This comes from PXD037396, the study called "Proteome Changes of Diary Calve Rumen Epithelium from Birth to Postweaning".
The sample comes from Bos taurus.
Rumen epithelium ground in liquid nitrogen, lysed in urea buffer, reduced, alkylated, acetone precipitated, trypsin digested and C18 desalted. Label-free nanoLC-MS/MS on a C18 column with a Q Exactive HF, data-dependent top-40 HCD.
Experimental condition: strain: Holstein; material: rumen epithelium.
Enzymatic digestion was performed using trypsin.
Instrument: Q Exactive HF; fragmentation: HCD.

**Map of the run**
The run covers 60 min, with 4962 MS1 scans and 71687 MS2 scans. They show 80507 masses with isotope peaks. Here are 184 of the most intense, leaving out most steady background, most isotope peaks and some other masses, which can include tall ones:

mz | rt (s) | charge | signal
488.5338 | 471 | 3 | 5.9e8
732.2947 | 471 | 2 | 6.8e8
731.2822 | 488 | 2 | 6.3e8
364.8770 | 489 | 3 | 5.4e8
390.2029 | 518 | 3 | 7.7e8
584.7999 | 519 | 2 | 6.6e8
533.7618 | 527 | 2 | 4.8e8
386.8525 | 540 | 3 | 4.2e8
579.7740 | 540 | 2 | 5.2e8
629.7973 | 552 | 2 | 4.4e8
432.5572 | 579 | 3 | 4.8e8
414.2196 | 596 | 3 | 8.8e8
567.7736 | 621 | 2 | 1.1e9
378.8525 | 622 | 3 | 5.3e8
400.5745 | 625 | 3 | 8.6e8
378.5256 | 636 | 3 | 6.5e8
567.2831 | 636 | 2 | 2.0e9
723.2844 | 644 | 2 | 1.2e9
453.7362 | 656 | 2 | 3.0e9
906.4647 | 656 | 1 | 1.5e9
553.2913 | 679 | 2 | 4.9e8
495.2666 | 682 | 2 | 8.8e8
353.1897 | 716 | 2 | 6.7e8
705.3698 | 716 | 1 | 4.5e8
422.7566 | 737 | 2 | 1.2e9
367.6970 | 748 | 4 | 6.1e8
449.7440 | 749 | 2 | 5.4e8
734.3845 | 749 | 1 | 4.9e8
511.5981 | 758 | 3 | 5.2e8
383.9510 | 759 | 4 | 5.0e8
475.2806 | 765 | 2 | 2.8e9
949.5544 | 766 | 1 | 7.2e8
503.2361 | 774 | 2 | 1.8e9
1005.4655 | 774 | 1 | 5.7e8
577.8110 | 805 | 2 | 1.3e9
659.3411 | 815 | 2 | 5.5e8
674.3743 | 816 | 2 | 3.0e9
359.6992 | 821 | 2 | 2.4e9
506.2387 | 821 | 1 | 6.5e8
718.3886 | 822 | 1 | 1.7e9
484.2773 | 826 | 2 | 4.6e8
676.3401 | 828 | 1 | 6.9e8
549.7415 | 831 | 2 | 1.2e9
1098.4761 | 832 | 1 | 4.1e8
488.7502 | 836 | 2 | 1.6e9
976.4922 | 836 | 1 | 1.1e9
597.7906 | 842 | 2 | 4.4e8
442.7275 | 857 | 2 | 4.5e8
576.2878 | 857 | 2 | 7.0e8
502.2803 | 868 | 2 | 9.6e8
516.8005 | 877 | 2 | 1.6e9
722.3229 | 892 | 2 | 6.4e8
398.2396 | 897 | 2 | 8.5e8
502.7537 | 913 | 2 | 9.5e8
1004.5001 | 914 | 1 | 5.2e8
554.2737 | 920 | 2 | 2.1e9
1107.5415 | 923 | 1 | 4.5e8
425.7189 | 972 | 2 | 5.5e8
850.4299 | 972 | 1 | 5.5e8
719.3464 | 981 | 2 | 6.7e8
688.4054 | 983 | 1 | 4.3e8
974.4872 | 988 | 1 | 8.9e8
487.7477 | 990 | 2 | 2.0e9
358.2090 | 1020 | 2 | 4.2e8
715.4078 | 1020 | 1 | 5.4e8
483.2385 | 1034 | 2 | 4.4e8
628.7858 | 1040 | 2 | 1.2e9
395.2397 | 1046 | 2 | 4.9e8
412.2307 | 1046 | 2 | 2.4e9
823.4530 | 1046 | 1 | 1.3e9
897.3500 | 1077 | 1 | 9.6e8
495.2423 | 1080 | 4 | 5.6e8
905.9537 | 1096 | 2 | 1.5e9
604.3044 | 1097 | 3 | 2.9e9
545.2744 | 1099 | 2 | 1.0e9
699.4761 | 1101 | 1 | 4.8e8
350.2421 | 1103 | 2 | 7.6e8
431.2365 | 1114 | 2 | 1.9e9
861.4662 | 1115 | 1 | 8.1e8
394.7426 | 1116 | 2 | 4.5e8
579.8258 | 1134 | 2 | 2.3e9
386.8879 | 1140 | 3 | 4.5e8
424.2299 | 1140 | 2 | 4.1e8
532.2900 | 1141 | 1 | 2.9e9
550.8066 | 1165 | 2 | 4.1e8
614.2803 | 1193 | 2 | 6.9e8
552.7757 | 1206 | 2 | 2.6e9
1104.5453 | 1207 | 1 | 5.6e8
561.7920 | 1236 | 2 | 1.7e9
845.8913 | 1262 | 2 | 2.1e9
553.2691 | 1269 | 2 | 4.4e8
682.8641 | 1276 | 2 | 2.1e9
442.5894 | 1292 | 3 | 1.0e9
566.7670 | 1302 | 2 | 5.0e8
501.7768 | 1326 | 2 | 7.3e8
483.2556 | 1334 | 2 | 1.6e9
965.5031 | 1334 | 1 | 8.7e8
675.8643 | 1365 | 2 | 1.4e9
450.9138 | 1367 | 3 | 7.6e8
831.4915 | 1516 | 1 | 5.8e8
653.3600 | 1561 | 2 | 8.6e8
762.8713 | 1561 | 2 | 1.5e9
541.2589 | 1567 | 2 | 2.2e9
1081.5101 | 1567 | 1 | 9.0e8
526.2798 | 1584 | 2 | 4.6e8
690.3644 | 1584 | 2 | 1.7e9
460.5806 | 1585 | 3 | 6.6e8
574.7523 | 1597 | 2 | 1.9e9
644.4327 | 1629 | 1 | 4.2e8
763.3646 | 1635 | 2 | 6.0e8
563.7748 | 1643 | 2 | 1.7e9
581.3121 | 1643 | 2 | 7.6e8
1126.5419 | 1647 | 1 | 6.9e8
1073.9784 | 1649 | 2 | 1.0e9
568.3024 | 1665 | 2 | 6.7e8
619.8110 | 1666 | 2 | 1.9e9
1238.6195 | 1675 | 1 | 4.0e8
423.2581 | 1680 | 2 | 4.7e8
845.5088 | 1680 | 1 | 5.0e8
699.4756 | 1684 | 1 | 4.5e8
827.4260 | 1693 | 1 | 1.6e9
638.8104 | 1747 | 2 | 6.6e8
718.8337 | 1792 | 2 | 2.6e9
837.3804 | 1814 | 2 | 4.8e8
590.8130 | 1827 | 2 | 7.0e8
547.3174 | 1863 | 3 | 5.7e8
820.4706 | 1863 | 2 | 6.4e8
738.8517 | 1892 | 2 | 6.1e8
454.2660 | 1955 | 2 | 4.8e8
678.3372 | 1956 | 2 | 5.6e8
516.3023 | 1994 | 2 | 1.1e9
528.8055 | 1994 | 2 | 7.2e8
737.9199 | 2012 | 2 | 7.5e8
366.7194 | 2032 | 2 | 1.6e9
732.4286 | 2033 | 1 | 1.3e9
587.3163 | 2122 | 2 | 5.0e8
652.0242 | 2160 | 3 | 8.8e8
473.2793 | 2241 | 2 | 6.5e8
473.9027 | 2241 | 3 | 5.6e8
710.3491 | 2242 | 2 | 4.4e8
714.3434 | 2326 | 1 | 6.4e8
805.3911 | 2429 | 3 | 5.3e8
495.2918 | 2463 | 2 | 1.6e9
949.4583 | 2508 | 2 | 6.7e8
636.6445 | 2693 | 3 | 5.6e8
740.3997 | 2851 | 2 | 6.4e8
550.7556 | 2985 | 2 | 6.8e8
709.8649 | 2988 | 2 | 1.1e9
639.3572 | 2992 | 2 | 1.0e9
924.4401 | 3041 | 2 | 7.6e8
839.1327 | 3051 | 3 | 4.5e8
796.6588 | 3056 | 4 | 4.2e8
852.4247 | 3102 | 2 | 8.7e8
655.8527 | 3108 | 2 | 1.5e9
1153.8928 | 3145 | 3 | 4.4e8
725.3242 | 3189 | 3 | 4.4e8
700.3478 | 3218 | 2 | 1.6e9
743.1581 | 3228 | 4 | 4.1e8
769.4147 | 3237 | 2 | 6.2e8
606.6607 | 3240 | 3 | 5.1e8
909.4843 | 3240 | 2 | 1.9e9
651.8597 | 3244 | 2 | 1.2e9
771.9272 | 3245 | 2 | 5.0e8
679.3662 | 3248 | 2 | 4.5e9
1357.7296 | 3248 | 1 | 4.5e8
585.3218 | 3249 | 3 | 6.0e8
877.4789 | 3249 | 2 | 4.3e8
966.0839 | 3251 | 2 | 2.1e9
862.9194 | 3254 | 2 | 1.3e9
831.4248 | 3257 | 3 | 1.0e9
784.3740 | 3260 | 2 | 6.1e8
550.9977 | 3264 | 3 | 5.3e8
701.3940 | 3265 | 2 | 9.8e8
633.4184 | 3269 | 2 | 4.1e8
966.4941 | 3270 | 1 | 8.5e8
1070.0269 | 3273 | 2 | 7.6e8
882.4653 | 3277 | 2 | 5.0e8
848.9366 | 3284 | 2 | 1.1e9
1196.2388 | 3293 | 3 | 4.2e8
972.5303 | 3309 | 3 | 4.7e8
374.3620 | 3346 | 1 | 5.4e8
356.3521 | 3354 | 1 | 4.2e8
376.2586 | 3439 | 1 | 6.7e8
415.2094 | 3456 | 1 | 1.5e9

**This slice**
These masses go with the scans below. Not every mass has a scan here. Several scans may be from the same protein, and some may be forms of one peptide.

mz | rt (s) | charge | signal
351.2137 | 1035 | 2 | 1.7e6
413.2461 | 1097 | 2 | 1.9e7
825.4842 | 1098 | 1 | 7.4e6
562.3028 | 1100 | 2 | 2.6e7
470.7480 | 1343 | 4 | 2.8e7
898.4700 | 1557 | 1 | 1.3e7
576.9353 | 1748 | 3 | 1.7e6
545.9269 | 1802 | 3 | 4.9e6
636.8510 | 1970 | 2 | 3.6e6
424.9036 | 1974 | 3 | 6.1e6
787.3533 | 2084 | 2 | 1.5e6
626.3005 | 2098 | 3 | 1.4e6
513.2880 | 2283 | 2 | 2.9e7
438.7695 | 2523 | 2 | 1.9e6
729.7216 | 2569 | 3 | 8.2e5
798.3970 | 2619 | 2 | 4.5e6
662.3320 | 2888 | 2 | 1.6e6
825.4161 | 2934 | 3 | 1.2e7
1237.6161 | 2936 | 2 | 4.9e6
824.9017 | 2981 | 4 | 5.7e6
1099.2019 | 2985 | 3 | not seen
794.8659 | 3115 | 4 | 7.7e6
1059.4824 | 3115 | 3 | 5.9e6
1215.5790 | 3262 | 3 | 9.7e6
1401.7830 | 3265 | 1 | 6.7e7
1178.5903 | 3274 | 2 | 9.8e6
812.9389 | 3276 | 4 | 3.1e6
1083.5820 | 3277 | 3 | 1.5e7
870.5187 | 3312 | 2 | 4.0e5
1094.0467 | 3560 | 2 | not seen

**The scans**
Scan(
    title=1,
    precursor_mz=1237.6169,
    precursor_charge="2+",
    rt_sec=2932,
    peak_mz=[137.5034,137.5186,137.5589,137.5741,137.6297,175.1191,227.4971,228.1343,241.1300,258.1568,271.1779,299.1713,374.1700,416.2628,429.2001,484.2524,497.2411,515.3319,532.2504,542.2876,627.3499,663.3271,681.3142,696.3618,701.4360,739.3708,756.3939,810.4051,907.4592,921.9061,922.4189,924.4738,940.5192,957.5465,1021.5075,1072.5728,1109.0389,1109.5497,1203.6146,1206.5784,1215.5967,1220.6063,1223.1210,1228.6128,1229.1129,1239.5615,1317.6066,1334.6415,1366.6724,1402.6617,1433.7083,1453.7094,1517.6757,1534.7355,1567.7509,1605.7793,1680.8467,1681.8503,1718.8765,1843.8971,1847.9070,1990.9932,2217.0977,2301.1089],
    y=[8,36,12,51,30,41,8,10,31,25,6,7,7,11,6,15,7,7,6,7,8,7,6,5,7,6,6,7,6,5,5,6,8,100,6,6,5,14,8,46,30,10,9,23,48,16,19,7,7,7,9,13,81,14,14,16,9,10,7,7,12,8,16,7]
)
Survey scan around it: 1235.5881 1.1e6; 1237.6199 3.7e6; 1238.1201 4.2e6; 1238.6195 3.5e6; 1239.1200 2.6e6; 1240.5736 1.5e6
Peptide candidates: {"TRPEFYLNSYMDQQSVVGAIR": "very strong, 99%"}
Labelled peaks: 175.12 y1 +R | 416.26 y4 +GAI | 515.33 y5 +V | 701.44 y7 +SV | 957.55 y9 +QQ | 1072.57 y10 +D | 1203.61 y11 +M | 1366.67 y12 +Y | 1453.71 y13 +S | 1567.75 y14 +N | 1680.85 y15 +L | 1843.90 y16 +Y | 1990.99 y17 +F | 2217.10 y19 +PE | 1109.04 y19++ | 258.16 b2 +TR | 484.25 b4 +PE | 907.46 b7 +FYL | 1021.51 b8 +N | 1402.66 b11 +SYM | 1517.68 b12 +D | 271.18 y2-NH3 | 940.52 y9-NH3 | 241.13 b2-NH3 | 921.91 b15-H2O++ | 922.42 b15-NH3++ | 1228.61 p-H2O++ | 1229.11 p-NH3++ | 228.13 internal LN | 374.17 internal PEF | 1109.55 y19++ M+1 | 1681.85 y15 M+1

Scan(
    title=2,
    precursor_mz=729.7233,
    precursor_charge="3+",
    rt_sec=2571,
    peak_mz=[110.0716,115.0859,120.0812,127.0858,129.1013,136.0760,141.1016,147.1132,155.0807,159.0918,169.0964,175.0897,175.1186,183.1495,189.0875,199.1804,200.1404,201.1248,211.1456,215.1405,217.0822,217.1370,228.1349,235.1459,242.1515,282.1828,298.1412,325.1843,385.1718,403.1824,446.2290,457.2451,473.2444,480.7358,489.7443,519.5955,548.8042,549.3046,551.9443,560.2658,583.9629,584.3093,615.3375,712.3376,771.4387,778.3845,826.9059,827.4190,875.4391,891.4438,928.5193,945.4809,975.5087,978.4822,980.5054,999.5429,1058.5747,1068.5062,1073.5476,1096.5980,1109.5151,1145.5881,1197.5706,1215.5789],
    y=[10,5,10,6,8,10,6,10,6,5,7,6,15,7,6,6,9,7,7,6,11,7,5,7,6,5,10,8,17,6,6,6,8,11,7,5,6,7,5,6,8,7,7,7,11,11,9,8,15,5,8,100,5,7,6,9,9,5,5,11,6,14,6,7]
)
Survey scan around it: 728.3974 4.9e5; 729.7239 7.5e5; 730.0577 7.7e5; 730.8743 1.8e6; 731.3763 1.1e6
Peptide candidates: {"AAVVHHFESLPAGSTLIFYK": "very strong, 99%"}
Labelled peaks: 147.11 y1 +K | 457.25 y3 +FY | 928.52 y8 | 999.54 y9 +A | 1096.60 y10 +P | 548.80 y10++ | 1058.57 y19++ | 242.15 b3 +AAV | 615.34 b6 +VHH | 891.44 b8 +FE | 446.23 b8++ | 978.48 b9 +S | 489.74 b9++ | 129.10 y1-H2O | 480.74 b9-H2O++ | 1073.55 b10-H2O | 115.09 a2 | 282.18 internal LPA | 110.07 imm(H) | 120.08 imm(F) | 136.08 imm(Y) | 549.30 y10++ M+1

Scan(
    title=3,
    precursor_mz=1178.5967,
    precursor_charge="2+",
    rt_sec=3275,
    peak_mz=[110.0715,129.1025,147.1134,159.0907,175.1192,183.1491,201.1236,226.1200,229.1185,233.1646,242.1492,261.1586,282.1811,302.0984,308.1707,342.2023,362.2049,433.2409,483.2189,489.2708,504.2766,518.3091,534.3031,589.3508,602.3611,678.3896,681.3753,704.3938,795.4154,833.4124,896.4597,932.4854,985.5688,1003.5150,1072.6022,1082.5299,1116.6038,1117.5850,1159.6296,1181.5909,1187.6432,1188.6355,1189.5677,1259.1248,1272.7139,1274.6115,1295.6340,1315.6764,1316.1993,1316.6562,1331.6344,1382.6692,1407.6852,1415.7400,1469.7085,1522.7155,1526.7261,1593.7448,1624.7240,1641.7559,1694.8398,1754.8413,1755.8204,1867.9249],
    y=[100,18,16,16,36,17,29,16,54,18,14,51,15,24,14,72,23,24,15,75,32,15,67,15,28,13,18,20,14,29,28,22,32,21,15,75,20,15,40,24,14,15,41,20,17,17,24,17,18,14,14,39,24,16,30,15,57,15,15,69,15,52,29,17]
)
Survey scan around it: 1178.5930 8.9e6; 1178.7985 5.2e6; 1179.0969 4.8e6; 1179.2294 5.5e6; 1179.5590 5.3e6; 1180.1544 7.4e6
Peptide candidates: {"DIIFLLDGSSNVGETNFPYVR": "very strong, 99%"}
Labelled peaks: 175.12 y1 +R | 534.30 y4 +PYV | 681.38 y5 +F | 795.42 y6 +N | 896.46 y7 +T | 1082.53 y9 +GE | 1181.59 y10 +V | 1295.63 y11 +N | 1382.67 y12 +S | 1469.71 y13 +S | 1526.73 y14 +G | 1641.76 y15 +D | 1754.84 y16 +L | 1867.92 y17 +L | 229.12 b2 +DI | 342.20 b3 +I | 489.27 b4 +F | 602.36 b5 +L | 1624.72 y15-NH3 | 201.12 a2 | 233.16 internal IF-CO | 261.16 internal IF

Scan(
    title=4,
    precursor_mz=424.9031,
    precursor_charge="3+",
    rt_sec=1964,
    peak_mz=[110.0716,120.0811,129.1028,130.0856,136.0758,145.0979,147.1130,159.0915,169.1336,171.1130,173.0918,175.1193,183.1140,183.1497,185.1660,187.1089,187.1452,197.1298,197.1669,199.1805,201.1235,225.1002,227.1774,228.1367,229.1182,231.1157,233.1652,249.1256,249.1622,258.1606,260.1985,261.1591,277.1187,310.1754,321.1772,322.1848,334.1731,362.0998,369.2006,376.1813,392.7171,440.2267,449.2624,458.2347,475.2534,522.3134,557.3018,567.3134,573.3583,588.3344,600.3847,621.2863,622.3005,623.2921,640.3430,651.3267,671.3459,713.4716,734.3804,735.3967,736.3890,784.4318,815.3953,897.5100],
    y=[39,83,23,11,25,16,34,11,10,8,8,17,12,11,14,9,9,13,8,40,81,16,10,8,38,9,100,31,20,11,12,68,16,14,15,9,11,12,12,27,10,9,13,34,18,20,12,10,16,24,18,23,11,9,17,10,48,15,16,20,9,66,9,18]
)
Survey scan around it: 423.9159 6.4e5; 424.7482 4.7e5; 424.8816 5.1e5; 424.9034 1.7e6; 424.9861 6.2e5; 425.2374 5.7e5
Peptide candidates: {"VEFLLNVHSSK": "very strong, 99%"}
Labelled peaks: 147.11 y1 +K | 321.18 y3 +SS | 458.23 y4 +H | 557.30 y5 +V | 671.35 y6 +N | 784.43 y7 +L | 392.72 y7++ | 897.51 y8 +L | 449.26 y8++ | 229.12 b2 +VE | 376.18 b3 +F | 129.10 y1-H2O | 130.09 y1-NH3 | 440.23 y4-H2O | 201.12 a2 | 110.07 imm(H) | 120.08 imm(F)

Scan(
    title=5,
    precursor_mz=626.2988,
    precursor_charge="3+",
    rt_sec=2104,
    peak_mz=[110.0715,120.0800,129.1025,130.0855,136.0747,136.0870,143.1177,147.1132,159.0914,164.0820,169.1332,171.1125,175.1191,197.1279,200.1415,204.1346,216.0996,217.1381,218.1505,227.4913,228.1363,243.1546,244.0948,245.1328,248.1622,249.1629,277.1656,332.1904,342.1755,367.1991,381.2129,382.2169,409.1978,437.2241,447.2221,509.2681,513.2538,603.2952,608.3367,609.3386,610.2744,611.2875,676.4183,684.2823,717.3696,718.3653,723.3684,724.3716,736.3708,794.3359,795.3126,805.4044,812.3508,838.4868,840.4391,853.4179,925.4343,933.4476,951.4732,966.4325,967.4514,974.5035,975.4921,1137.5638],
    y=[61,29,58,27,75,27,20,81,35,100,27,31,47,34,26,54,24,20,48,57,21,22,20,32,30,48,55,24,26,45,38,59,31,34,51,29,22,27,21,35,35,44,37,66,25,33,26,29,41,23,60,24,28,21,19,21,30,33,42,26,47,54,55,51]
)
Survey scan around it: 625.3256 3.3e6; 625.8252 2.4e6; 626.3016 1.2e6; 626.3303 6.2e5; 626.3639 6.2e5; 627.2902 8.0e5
Peptide candidates: not identified

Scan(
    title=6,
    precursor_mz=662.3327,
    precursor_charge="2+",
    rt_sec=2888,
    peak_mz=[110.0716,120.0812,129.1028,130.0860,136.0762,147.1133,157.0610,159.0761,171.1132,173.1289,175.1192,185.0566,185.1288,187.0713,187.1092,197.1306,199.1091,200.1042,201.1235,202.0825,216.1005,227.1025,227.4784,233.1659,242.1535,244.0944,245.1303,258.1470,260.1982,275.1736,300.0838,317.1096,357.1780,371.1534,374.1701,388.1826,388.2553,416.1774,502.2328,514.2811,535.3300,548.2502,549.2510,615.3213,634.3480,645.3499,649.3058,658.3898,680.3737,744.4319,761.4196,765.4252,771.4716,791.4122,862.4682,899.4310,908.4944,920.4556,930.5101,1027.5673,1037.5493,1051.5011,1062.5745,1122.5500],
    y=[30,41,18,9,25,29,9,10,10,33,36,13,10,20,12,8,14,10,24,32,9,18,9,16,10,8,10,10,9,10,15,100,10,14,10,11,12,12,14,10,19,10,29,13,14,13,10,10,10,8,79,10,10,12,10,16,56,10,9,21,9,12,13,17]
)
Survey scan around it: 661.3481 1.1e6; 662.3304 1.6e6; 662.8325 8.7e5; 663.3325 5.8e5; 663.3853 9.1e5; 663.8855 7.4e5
Peptide candidates: {"SNDVFPEFQLK": "very strong, 99%"}
Labelled peaks: 147.11 y1 +K | 260.20 y2 +L | 388.26 y3 +Q | 535.33 y4 +F | 761.42 y6 +PE | 908.49 y7 +F | 202.08 b2 +SN | 317.11 b3 +D | 416.18 b4 +V | 129.10 y1-H2O | 130.09 y1-NH3 | 185.06 b2-NH3 | 300.08 b3-NH3 | 388.18 a4 | 374.17 internal FPE | 502.23 internal PEFQ | 120.08 imm(F)

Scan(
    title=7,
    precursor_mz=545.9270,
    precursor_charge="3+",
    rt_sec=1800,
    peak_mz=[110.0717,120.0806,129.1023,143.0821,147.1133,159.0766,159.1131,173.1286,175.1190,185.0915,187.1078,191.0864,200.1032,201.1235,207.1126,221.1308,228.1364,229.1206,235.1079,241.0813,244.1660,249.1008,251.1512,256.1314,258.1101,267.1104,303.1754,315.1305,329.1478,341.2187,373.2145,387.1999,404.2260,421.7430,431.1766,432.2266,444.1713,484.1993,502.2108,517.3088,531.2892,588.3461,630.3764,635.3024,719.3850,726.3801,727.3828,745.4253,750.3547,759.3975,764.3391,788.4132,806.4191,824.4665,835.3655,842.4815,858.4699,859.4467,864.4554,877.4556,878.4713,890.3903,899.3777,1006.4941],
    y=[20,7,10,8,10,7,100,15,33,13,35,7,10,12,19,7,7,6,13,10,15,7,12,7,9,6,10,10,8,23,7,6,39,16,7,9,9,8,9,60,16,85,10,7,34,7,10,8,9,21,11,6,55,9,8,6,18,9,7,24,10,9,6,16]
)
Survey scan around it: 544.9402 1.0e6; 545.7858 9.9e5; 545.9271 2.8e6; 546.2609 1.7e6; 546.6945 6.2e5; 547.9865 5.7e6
Peptide candidates: {"SVEDAQEASMALTQR": "very strong, 99%"}
Labelled peaks: 175.12 y1 +R | 303.18 y2 +Q | 404.23 y3 +T | 517.31 y4 +L | 588.35 y5 +A | 719.39 y6 +M | 806.42 y7 +S | 877.46 y8 +A | 1006.49 y9 +E | 187.11 b2 +SV | 431.18 b4 +ED | 502.21 b5 +A | 387.20 y3-NH3 | 788.41 y7-H2O | 859.45 y8-H2O | 484.20 b5-H2O | 899.38 b9-H2O | 159.11 a2 | 159.08 internal AS | 200.10 internal AQ | 258.11 internal QE | 315.13 internal DAQ | 329.15 internal AQE | 444.17 internal EDAQ

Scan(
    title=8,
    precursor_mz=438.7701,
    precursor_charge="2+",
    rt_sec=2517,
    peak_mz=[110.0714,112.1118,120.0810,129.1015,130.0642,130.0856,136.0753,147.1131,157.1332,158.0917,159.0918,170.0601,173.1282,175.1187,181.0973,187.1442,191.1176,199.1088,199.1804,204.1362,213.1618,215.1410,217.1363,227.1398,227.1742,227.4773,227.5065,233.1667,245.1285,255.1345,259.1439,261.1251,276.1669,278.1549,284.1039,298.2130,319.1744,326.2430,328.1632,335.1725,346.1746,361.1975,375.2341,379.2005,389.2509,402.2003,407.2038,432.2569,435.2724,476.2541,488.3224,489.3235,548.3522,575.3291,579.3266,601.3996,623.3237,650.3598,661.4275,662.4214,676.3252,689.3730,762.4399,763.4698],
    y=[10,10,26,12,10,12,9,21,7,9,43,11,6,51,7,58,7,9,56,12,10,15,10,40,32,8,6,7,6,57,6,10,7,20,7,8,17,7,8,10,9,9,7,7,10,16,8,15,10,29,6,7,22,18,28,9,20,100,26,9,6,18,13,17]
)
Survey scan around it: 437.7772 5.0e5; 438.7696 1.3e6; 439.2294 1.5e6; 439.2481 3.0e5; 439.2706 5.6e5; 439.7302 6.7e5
Peptide candidates: {"LLAFLGSR": "very strong, 99%"}
Labelled peaks: 175.12 y1 +R | 319.17 y3 +GS | 432.26 y4 +L | 579.33 y5 +F | 650.36 y6 +A | 227.17 b2 +LL | 298.21 b3 +A | 158.09 y1-NH3 | 245.13 y2-NH3 | 199.18 a2 | 120.08 imm(F)

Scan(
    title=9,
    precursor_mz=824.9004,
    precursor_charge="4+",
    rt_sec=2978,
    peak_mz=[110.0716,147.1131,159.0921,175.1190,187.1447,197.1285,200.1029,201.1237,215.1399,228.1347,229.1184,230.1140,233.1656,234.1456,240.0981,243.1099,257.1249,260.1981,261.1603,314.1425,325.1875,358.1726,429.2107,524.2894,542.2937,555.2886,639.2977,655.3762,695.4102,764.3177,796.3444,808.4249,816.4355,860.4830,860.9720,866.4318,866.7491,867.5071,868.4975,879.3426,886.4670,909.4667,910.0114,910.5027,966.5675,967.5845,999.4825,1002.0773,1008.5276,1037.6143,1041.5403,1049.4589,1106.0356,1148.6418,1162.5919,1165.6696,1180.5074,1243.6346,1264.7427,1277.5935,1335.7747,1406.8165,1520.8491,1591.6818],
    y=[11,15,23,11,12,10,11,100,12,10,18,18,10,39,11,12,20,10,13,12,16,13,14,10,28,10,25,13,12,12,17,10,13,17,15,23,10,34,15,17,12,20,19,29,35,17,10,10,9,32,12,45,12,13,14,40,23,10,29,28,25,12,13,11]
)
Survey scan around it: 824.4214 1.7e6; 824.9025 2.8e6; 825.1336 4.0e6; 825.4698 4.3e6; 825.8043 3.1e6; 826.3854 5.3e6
Peptide candidates: no reliable match

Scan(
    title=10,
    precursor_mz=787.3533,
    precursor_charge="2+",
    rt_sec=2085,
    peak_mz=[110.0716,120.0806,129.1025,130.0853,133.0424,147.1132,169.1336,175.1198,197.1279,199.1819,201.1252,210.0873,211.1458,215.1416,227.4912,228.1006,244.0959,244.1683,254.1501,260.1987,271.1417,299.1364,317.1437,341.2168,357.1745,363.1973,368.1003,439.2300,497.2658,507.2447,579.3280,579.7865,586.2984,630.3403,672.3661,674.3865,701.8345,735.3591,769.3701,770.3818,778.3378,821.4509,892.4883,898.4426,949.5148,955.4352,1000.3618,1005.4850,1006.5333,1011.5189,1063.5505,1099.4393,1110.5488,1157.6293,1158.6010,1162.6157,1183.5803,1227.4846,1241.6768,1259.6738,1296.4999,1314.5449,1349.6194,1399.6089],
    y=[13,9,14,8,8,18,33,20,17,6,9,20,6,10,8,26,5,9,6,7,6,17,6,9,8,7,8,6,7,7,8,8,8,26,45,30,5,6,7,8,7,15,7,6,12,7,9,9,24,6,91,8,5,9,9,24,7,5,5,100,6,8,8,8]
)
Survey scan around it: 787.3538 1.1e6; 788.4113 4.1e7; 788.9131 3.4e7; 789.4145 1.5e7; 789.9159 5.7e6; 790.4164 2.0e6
Peptide candidates: {"GDSMDQC(cam)ALVQSIK, carrying a sodium ion in place of a proton (+21.982 Da) at an undetermined site": "weak, 40%"}
Labelled peaks: 147.11 y1 +K | 260.20 y2 +I | 1183.58 y10 | 1000.36 b9 | 1099.44 b10 +V | 1227.48 b11 +Q | 129.10 y1-H2O | 130.09 y1-NH3 | 1296.50 b12-H2O | 778.34 p-H2O++ | 133.04 imm(C(cam))

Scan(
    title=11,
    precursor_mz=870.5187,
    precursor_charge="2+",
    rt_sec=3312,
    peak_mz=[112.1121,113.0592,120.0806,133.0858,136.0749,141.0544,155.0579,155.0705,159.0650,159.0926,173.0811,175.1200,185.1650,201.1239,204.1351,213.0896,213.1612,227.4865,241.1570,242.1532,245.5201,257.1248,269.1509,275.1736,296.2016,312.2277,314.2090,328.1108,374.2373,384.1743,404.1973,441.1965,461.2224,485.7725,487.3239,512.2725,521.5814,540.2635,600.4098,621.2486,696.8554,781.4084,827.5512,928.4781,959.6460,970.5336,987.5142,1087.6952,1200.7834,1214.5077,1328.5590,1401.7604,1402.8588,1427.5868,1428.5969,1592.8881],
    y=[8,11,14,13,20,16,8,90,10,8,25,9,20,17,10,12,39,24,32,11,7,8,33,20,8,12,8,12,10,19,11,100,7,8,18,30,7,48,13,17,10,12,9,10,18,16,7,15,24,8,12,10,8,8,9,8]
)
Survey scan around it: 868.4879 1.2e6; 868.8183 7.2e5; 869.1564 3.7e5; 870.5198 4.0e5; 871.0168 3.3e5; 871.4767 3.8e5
Peptide candidates: {"(+26)-IEDGVLQFLVLLVAGK": "strong, 90%"}
Labelled peaks: 204.14 y2 +GK | 275.17 y3 +A | 374.24 y4 +V | 487.32 y5 +L | 600.41 y6 +L | 959.65 y9 +FLV | 1087.70 y10 +Q | 1200.78 y11 +L | 269.15 b2 +(+26)-IE | 384.17 b3 +D | 441.20 b4 +G | 540.26 b5 +V | 781.41 b7 +LQ | 928.48 b8 +F | 112.11 a1 | 241.16 a2 | 512.27 a5 | 185.17 internal VL-CO | 213.16 internal VL | 120.08 imm(F)

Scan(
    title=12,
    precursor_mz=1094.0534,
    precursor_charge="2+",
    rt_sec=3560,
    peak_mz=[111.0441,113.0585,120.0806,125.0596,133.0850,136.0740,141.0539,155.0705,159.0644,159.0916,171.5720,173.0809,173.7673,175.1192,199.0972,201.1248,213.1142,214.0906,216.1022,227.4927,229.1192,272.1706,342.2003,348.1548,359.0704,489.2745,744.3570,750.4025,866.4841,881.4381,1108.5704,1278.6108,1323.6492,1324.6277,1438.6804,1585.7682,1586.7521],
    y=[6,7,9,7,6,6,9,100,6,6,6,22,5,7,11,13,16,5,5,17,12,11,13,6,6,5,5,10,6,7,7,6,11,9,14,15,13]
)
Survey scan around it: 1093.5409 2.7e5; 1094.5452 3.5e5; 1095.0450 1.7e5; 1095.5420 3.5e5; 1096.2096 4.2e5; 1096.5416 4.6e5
Peptide candidates: {"DILFLFDGSANLMGQFTAAR": "very strong, 99%"}
Labelled peaks: 175.12 y1 +R | 750.40 y7 | 881.44 y8 +M | 1108.57 y10 +NL | 1323.65 y13 +GSA | 1438.68 y14 +D | 1585.77 y15 +F | 229.12 b2 +DI | 342.20 b3 +L | 489.27 b4 +F | 201.12 a2 | 120.08 imm(F)

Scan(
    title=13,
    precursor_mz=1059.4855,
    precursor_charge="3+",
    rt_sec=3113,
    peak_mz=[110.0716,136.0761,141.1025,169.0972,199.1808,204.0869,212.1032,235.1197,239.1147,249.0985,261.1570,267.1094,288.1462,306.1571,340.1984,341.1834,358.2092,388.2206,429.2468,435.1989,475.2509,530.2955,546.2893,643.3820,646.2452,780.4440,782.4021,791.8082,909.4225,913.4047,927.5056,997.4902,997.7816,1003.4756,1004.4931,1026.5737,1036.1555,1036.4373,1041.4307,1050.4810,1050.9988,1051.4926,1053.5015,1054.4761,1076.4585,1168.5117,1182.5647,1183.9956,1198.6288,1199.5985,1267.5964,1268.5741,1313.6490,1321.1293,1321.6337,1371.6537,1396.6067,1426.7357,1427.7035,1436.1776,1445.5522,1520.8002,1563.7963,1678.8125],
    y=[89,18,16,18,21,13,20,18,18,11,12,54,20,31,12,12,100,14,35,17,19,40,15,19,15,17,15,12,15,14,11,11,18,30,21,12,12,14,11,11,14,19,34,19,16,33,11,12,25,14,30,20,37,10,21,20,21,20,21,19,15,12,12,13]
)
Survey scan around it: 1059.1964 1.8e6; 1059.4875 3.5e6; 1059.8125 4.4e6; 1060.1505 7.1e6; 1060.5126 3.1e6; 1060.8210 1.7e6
Peptide candidates: {"APHETYDVYC(cam)YVDHLDGDVFHITAPNK": "very strong, 99%"}
Labelled peaks: 261.16 y2 +NK | 358.21 y3 +P | 429.25 y4 +A | 530.30 y5 +T | 643.38 y6 +I | 780.44 y7 +H | 927.51 y8 +F | 1026.57 y9 +V | 1198.63 y11 +GD | 1313.65 y12 +D | 1426.74 y13 +L | 1563.80 y14 +H | 782.40 y14++ | 1678.81 y15 +D | 1051.00 y18++ +C(cam)YV | 1321.13 y22++ | 1371.65 y23++ +T | 1436.18 y24++ +E | 169.10 b2 +AP | 306.16 b3 +H | 435.20 b4 +E | 913.40 b8 | 1076.46 b9 +Y | 340.20 y3-H2O | 341.18 y3-NH3 | 288.15 b3-H2O | 141.10 a2 | 1053.50 p-H2O+++ | 212.10 internal PN | 235.12 internal PH | 239.11 internal HE-CO | 249.10 internal HE-H2O | 267.11 internal HE | 110.07 imm(H) | 136.08 imm(Y) | 1051.49 y18++ M+1 | 1321.63 y22++ M+1

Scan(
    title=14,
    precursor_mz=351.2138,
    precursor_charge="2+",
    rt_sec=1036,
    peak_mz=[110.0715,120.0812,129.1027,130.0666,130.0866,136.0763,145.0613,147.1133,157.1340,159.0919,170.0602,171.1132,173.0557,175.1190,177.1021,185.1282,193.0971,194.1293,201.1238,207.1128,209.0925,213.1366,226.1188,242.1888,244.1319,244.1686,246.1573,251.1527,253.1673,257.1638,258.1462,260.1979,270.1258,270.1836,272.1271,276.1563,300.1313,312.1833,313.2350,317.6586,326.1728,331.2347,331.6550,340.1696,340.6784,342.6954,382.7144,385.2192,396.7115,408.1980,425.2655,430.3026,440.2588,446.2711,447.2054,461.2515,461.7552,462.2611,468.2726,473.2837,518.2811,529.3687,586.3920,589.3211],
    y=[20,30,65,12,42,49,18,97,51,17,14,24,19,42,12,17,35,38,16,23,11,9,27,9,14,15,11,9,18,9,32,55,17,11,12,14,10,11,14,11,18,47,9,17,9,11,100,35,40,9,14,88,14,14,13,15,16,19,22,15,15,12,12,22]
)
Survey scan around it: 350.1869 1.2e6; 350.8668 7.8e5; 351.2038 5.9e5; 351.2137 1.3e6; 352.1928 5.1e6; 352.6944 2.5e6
Peptide candidates: {"DGVVALK": "very strong, 99%"}
Labelled peaks: 147.11 y1 +K | 260.20 y2 +L | 331.23 y3 +A | 430.30 y4 +V | 529.37 y5 +V | 586.39 y6 +G | 173.06 b2 +DG | 272.13 b3 +V | 129.10 y1-H2O | 130.09 y1-NH3 | 242.19 y2-H2O | 145.06 a2 | 244.13 a3 | 342.70 p-NH3++ | 270.18 internal VVA

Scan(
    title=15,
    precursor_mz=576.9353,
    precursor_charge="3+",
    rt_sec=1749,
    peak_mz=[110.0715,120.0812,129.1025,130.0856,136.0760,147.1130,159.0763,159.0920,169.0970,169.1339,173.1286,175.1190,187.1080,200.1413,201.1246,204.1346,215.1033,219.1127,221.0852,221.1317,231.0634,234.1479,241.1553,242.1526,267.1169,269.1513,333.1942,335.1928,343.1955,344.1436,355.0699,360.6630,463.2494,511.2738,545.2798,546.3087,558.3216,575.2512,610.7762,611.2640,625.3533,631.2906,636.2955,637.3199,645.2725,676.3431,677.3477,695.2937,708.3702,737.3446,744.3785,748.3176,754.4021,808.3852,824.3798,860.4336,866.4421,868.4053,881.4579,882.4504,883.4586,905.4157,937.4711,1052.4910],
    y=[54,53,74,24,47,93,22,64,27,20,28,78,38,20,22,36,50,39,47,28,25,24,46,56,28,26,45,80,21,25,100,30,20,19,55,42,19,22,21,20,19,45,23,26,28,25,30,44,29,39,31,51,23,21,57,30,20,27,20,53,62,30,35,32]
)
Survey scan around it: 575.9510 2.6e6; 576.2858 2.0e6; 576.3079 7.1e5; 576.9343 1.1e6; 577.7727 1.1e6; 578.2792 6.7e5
Peptide candidates: {"(pyro)-QFNHTHIC(cam)AGASAFGK": "very strong, 99%"}
Labelled peaks: 147.11 y1 +K | 204.13 y2 +G | 708.37 y8 | 868.41 y9 +C(cam) | 611.26 b5 | 748.32 b6 +H | 575.25 b10++ | 610.78 b11++ +A | 129.10 y1-H2O | 130.09 y1-NH3 | 187.11 y2-NH3 | 333.19 y3-H2O | 645.27 b12-H2O++ | 110.07 imm(H) | 120.08 imm(F)

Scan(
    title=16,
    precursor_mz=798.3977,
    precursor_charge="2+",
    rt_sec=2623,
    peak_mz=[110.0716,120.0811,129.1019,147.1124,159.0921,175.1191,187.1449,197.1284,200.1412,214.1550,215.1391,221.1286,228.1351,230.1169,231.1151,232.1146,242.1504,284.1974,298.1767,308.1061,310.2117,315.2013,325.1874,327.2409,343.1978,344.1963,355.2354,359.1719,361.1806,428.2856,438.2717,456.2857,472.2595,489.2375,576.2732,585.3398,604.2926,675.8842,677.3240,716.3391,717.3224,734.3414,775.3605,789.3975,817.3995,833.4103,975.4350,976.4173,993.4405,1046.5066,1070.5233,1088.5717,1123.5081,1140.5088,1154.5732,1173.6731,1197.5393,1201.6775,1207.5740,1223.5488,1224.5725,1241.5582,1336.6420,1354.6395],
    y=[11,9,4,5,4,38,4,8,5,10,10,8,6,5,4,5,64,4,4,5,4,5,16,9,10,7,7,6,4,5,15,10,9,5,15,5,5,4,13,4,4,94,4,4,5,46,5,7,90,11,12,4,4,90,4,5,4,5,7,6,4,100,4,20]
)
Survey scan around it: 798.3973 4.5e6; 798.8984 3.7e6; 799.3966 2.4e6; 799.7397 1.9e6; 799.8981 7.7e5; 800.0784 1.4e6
Peptide candidates: {"AGILTFC(cam)VGTSQADR": "very strong, 99%"}
Labelled peaks: 175.12 y1 +R | 361.18 y3 +AD | 489.24 y4 +Q | 576.27 y5 +S | 677.32 y6 +T | 734.34 y7 +G | 833.41 y8 +V | 993.44 y9 +C(cam) | 1140.51 y10 +F | 1241.56 y11 +T | 1354.64 y12 +L | 242.15 b3 +AGI | 355.24 b4 +L | 456.29 b5 +T | 717.32 y7-NH3 | 975.44 y9-H2O | 976.42 y9-NH3 | 1223.55 y11-H2O | 1336.64 y12-H2O | 438.27 b5-H2O | 585.34 b6-H2O | 214.16 a3 | 327.24 a4 | 428.29 a5 | 789.40 p-H2O++ | 187.14 internal LT-CO | 197.13 internal LT-H2O | 215.14 internal LT | 284.20 internal GIL | 308.11 internal FC(cam) | 120.08 imm(F)

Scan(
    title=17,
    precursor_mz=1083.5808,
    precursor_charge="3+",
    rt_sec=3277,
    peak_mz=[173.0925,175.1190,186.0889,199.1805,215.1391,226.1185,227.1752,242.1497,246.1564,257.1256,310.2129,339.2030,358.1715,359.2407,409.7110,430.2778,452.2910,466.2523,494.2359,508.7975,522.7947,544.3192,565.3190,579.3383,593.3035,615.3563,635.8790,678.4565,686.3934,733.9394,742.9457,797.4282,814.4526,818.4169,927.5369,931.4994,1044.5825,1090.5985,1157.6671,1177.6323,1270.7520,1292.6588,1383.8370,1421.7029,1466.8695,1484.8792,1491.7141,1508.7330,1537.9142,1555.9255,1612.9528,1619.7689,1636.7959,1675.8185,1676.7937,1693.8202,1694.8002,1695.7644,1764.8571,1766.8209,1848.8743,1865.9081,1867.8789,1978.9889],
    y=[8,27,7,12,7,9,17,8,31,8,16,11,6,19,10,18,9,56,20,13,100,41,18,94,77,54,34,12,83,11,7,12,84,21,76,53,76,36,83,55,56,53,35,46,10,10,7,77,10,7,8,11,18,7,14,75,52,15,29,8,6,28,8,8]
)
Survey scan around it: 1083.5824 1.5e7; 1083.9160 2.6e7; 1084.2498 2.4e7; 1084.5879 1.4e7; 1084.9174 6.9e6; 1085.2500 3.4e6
Peptide candidates: {"IQDHVPQLLLLLTAGQSEDSYLQAANALAR": "very strong, 99%"}
Labelled peaks: 175.12 y1 +R | 246.16 y2 +A | 359.24 y3 +L | 430.28 y4 +A | 544.32 y5 +N | 615.36 y6 +A | 686.39 y7 +A | 814.45 y8 +Q | 927.54 y9 +L | 1090.60 y10 +Y | 1177.63 y11 +S | 1292.66 y12 +D | 1421.70 y13 +E | 1508.73 y14 +S | 1636.80 y15 +Q | 1693.82 y16 +G | 1764.86 y17 +A | 1865.91 y18 +T | 1978.99 y19 +L | 242.15 b2 +IQ | 494.24 b4 +DH | 593.30 b5 +V | 818.42 b7 +PQ | 409.71 b7++ | 931.50 b8 +L | 466.25 b8++ | 1044.58 b9 +L | 522.79 b9++ | 1157.67 b10 +L | 579.34 b10++ | 1270.75 b11 +L | 635.88 b11++ | 1383.84 b12 +L | 1484.88 b13 +T | 742.95 b13++ | 1555.93 b14 +A | 1612.95 b15 +G | 797.43 y8-NH3 | 1491.71 y14-NH3 | 1619.77 y15-NH3 | 1676.79 y16-NH3 | 1848.87 y18-NH3 | 1466.87 b13-H2O | 733.94 b13-H2O++ | 1537.91 b14-H2O | 173.09 internal TA | 186.09 internal GQ | 199.18 internal LL-CO | 215.14 internal LT | 226.12 internal PQ | 227.18 internal LL | 257.13 internal AGQ | 339.20 internal PQL | 358.17 internal TAGQ | 678.46 internal PQLLLL

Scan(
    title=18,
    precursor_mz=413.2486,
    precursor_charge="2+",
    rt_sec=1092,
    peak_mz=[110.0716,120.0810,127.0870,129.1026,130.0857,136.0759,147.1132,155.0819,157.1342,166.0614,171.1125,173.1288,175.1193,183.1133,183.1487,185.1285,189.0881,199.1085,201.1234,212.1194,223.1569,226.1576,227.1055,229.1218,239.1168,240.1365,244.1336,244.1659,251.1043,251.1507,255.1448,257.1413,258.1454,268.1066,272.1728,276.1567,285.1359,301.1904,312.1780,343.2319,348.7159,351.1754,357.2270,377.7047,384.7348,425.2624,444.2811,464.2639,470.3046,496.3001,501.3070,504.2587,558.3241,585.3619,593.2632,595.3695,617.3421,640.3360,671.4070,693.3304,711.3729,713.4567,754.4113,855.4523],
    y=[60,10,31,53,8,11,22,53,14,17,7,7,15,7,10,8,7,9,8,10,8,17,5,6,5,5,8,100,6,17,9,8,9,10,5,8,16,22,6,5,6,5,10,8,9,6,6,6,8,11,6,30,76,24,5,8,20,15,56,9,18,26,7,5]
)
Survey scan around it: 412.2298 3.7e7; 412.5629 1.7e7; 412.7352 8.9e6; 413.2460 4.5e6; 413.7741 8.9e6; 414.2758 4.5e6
Peptide candidates: {"GPIGSIGPK": "strong, 95%"}
Labelled peaks: 147.11 y1 +K | 244.17 y2 +P | 301.19 y3 +G | 501.31 y5 +SI | 251.15 y5++ | 558.32 y6 +G | 671.41 y7 +I | 384.73 y8++ +P | 155.08 b2 +GP | 129.10 y1-H2O | 130.09 y1-NH3 | 226.16 y2-H2O | 127.09 a2 | 240.14 internal IGS-H2O | 258.15 internal IGS

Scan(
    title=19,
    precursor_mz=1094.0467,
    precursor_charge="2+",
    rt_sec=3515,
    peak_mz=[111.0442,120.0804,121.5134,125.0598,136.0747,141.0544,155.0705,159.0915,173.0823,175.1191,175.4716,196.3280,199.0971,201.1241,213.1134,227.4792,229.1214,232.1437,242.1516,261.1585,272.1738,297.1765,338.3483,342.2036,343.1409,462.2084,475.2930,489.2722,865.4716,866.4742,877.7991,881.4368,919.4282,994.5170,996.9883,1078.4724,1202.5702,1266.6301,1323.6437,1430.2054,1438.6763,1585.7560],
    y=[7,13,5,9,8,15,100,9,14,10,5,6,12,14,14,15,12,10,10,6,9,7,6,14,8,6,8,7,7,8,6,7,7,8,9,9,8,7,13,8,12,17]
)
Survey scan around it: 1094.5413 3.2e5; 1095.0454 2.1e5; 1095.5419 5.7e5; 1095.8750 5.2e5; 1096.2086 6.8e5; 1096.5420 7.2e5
The same precursor as scan 12. The peaks in common include that scan's b2, b3, b4, y1, y8, y13, y14 and y15.
Peptide candidates: {"DILFLFDGSANLMGQFTAAR": "very strong, 99%"}
Labelled peaks: 175.12 y1 +R | 881.44 y8 | 994.52 y9 +L | 1266.63 y12 +SAN | 1323.64 y13 +G | 1438.68 y14 +D | 1585.76 y15 +F | 229.12 b2 +DI | 342.20 b3 +L | 489.27 b4 +F | 201.12 a2 | 120.08 imm(F)

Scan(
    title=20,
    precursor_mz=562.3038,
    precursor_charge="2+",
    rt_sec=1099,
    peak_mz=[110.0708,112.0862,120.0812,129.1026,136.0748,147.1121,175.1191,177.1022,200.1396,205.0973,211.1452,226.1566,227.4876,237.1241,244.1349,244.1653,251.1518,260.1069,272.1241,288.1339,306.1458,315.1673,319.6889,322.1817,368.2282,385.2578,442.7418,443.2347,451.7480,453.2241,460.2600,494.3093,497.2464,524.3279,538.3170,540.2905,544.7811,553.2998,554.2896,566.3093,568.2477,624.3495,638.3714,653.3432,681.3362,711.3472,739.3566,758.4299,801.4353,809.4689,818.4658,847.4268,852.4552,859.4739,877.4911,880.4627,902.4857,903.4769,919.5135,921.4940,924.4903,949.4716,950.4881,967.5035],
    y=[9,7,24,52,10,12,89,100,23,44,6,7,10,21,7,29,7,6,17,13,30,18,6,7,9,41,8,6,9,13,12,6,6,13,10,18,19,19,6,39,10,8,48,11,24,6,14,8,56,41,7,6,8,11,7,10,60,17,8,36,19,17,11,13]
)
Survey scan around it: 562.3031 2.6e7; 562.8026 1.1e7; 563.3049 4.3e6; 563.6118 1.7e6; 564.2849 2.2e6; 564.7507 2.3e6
Peptide candidates: {"GFTYNRPLR": "very strong, 98%"}
Labelled peaks: 175.12 y1 +R | 385.26 y3 +PL | 818.47 y6 +YNR | 919.51 y7 +T | 460.26 y7++ | 205.10 b2 +GF | 306.15 b3 +T | 739.36 b6 +YNR | 368.23 y3-NH3 | 524.33 y4-NH3 | 638.37 y5-NH3 | 319.69 y5-NH3++ | 801.44 y6-NH3 | 902.49 y7-NH3 | 451.75 y7-NH3++ | 288.13 b3-H2O | 177.10 a2 | 553.30 p-H2O++ | 211.15 internal PL | 112.09 imm(R-NH3) | 120.08 imm(F) | 136.07 imm(Y)

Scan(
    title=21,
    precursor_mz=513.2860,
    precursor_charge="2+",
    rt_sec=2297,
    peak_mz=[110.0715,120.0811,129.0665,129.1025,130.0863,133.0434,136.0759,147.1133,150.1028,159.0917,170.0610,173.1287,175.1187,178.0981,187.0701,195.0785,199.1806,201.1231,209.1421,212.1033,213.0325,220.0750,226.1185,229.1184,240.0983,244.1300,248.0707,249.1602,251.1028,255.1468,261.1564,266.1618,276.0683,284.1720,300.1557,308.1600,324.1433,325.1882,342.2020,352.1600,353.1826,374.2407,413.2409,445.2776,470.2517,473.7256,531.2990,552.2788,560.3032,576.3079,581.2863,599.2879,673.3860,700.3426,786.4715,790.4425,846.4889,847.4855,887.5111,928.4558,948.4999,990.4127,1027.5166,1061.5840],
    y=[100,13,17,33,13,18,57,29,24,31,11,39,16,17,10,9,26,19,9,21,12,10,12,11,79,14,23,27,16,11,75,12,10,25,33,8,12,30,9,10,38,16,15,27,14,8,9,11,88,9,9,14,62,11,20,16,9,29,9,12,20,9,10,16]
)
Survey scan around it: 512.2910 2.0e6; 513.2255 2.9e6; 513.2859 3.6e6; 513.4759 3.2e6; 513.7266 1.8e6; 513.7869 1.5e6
Peptide candidates: {"(pyro)-QQIIDAINK": "very strong, 99%"}
Labelled peaks: 147.11 y1 +K | 261.16 y2 +N | 374.24 y3 +I | 445.28 y4 +A | 560.30 y5 +D | 673.39 y6 +I | 786.47 y7 +I | 240.10 b2 +(pyro)-QQ | 353.18 b3 +I | 129.10 y1-H2O | 130.09 y1-NH3 | 244.13 y2-NH3 | 212.10 a2 | 325.19 a3 | 300.16 internal IDA | 342.20 internal IID | 413.24 internal IIDA

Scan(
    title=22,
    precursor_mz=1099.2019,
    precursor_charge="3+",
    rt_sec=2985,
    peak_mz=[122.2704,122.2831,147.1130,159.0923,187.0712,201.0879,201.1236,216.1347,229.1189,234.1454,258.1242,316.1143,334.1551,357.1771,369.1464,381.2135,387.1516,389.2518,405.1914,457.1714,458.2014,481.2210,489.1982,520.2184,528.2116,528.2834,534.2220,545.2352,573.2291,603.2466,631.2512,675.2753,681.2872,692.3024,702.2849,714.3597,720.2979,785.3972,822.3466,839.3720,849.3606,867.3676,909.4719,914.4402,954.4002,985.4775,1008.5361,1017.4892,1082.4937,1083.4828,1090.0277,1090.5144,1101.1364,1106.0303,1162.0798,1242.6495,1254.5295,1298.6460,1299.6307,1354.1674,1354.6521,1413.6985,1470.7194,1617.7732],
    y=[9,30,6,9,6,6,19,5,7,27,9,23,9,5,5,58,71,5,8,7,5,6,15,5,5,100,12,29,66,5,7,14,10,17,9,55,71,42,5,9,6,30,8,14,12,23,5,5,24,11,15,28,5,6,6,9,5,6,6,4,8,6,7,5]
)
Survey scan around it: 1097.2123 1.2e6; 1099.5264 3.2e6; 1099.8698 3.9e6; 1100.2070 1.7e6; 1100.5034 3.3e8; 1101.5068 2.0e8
Peptide candidates: {"DIQNTQC(cam)LLNVEHLSAGC(cam)PHVTLQFADSK": "strong, 90%"}
Labelled peaks: 147.11 y1 +K | 234.15 y2 +S | 909.47 y8 | 1008.54 y9 +V | 1242.65 y11 +PH | 1617.77 y15 | 1162.08 y21++ | 1298.65 y23++ +C(cam)L | 229.12 b2 +DI | 357.18 b3 +Q | 1299.63 b11 | 216.13 y2-H2O | 201.12 a2

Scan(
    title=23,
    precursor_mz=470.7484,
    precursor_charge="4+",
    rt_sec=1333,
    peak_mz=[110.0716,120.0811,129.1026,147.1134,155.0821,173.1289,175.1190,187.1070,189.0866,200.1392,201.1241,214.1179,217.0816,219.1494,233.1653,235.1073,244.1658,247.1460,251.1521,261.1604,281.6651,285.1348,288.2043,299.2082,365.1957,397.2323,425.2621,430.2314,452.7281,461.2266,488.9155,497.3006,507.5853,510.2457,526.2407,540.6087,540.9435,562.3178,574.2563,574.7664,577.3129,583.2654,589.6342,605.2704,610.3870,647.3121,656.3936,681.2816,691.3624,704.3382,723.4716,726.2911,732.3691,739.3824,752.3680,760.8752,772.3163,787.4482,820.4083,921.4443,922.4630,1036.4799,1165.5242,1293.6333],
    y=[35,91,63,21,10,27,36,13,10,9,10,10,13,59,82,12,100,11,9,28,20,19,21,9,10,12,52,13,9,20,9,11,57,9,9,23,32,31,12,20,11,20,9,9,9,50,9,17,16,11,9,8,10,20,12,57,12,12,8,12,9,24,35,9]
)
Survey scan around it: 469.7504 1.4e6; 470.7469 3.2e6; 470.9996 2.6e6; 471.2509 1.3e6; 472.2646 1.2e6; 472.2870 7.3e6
Peptide candidates: {"LFVGGIKEDTEEHHLR": "weak, 50%", "IFVGGIKEDTEEHHLR": "weak, 50%"}
Labelled peaks for the first candidate: 175.12 y1 +R | 288.20 y2 +L | 425.26 y3 +H | 562.32 y4 +H | 281.67 y4++ | 691.36 y5 +E | 820.41 y6 +E | 921.44 y7 +T | 461.23 y7++ | 1036.48 y8 +D | 1165.52 y9 +E | 583.27 y9++ | 1293.63 y10 +K | 647.31 y10++ | 732.37 y12++ +GI | 760.88 y13++ +G | 507.59 y13+++ | 540.61 y14+++ +V | 589.63 y15+++ +F | 261.16 b2 +LF | 574.26 y9-H2O++ | 752.37 y13-NH3++ | 233.17 a2 | 189.09 internal DT-CO | 214.12 internal VGG | 217.08 internal DT | 219.15 internal FV-CO | 247.15 internal FV | 251.15 internal HL | 299.21 internal GIK | 110.07 imm(H) | 120.08 imm(F) | 540.94 y14+++ M+1

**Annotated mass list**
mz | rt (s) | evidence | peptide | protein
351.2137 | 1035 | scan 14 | DGVVALK | COL6A3
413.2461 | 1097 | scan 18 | GPIGSIGPK | COL6A3
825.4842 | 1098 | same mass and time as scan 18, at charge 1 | GPIGSIGPK | COL6A3
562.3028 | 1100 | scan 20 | GFTYNRPLR | COL6A3
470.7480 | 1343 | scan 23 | LFVGGIKEDTEEHHLR (I or L uncertain) | HNRNPA1 (or a close relative)
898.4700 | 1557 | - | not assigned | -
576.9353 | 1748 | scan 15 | (pyro)-QFNHTHIC(cam)AGASAFGK | ETFA
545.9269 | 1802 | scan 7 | SVEDAQEASMALTQR | COL6A3
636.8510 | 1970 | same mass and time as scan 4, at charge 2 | VEFLLNVHSSK | COL6A3
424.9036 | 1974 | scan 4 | VEFLLNVHSSK | COL6A3
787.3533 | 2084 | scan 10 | GDSMDQC(cam)ALVQSIK with a sodium ion in place of a proton (+21.982 Da); the site is not settled (only a guess) | COL6A3, if the peptide is right
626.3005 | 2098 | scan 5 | not assigned | -
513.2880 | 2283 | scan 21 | (pyro)-QQIIDAINK | COL6A3
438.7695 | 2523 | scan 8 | LLAFLGSR | COL6A3
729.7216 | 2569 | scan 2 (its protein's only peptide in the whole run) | AAVVHHFESLPAGSTLIFYK | TOR1AIP2 (rests on one peptide)
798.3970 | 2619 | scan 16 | AGILTFC(cam)VGTSQADR | COL6A3
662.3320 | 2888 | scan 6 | SNDVFPEFQLK | COL6A3
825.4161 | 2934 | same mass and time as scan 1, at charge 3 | TRPEFYLNSYMDQQSVVGAIR | COL6A3
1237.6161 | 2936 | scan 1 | TRPEFYLNSYMDQQSVVGAIR | COL6A3
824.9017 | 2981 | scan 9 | not assigned | -
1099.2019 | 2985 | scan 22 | DIQNTQC(cam)LLNVEHLSAGC(cam)PHVTLQFADSK | SND1
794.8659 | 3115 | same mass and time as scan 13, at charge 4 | APHETYDVYC(cam)YVDHLDGDVFHITAPNK | VCAN
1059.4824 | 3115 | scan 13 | APHETYDVYC(cam)YVDHLDGDVFHITAPNK | VCAN
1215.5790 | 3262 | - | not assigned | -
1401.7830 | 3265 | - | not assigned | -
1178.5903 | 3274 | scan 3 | DIIFLLDGSSNVGETNFPYVR | COL6A3
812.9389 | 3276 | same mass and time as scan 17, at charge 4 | IQDHVPQLLLLLTAGQSEDSYLQAANALAR | COL6A3
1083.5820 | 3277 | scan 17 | IQDHVPQLLLLLTAGQSEDSYLQAANALAR | COL6A3
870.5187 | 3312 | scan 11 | (+26)-IEDGVLQFLVLLVAGK | COL6A3
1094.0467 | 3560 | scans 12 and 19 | DILFLFDGSANLMGQFTAAR | COL6A3

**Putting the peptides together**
- Scans 1, 3, 4, 6, 7, 8, 11, 12, 14, 16, 17, 18, 19, 20 and 21: 14 peptides of Collagen type VI alpha 3 chain (COL6A3, A0AAA9TAB4). These scans cover residues 193-199, 468-488, 568-612, 666-685, 765-780, 905-925, 1111-1121, 1310-1320, 1529-1537, 1584-1598, 1828-1836, 1873-1881 and 2527-2534 of its 3061 residues. Scan 10 may belong here too.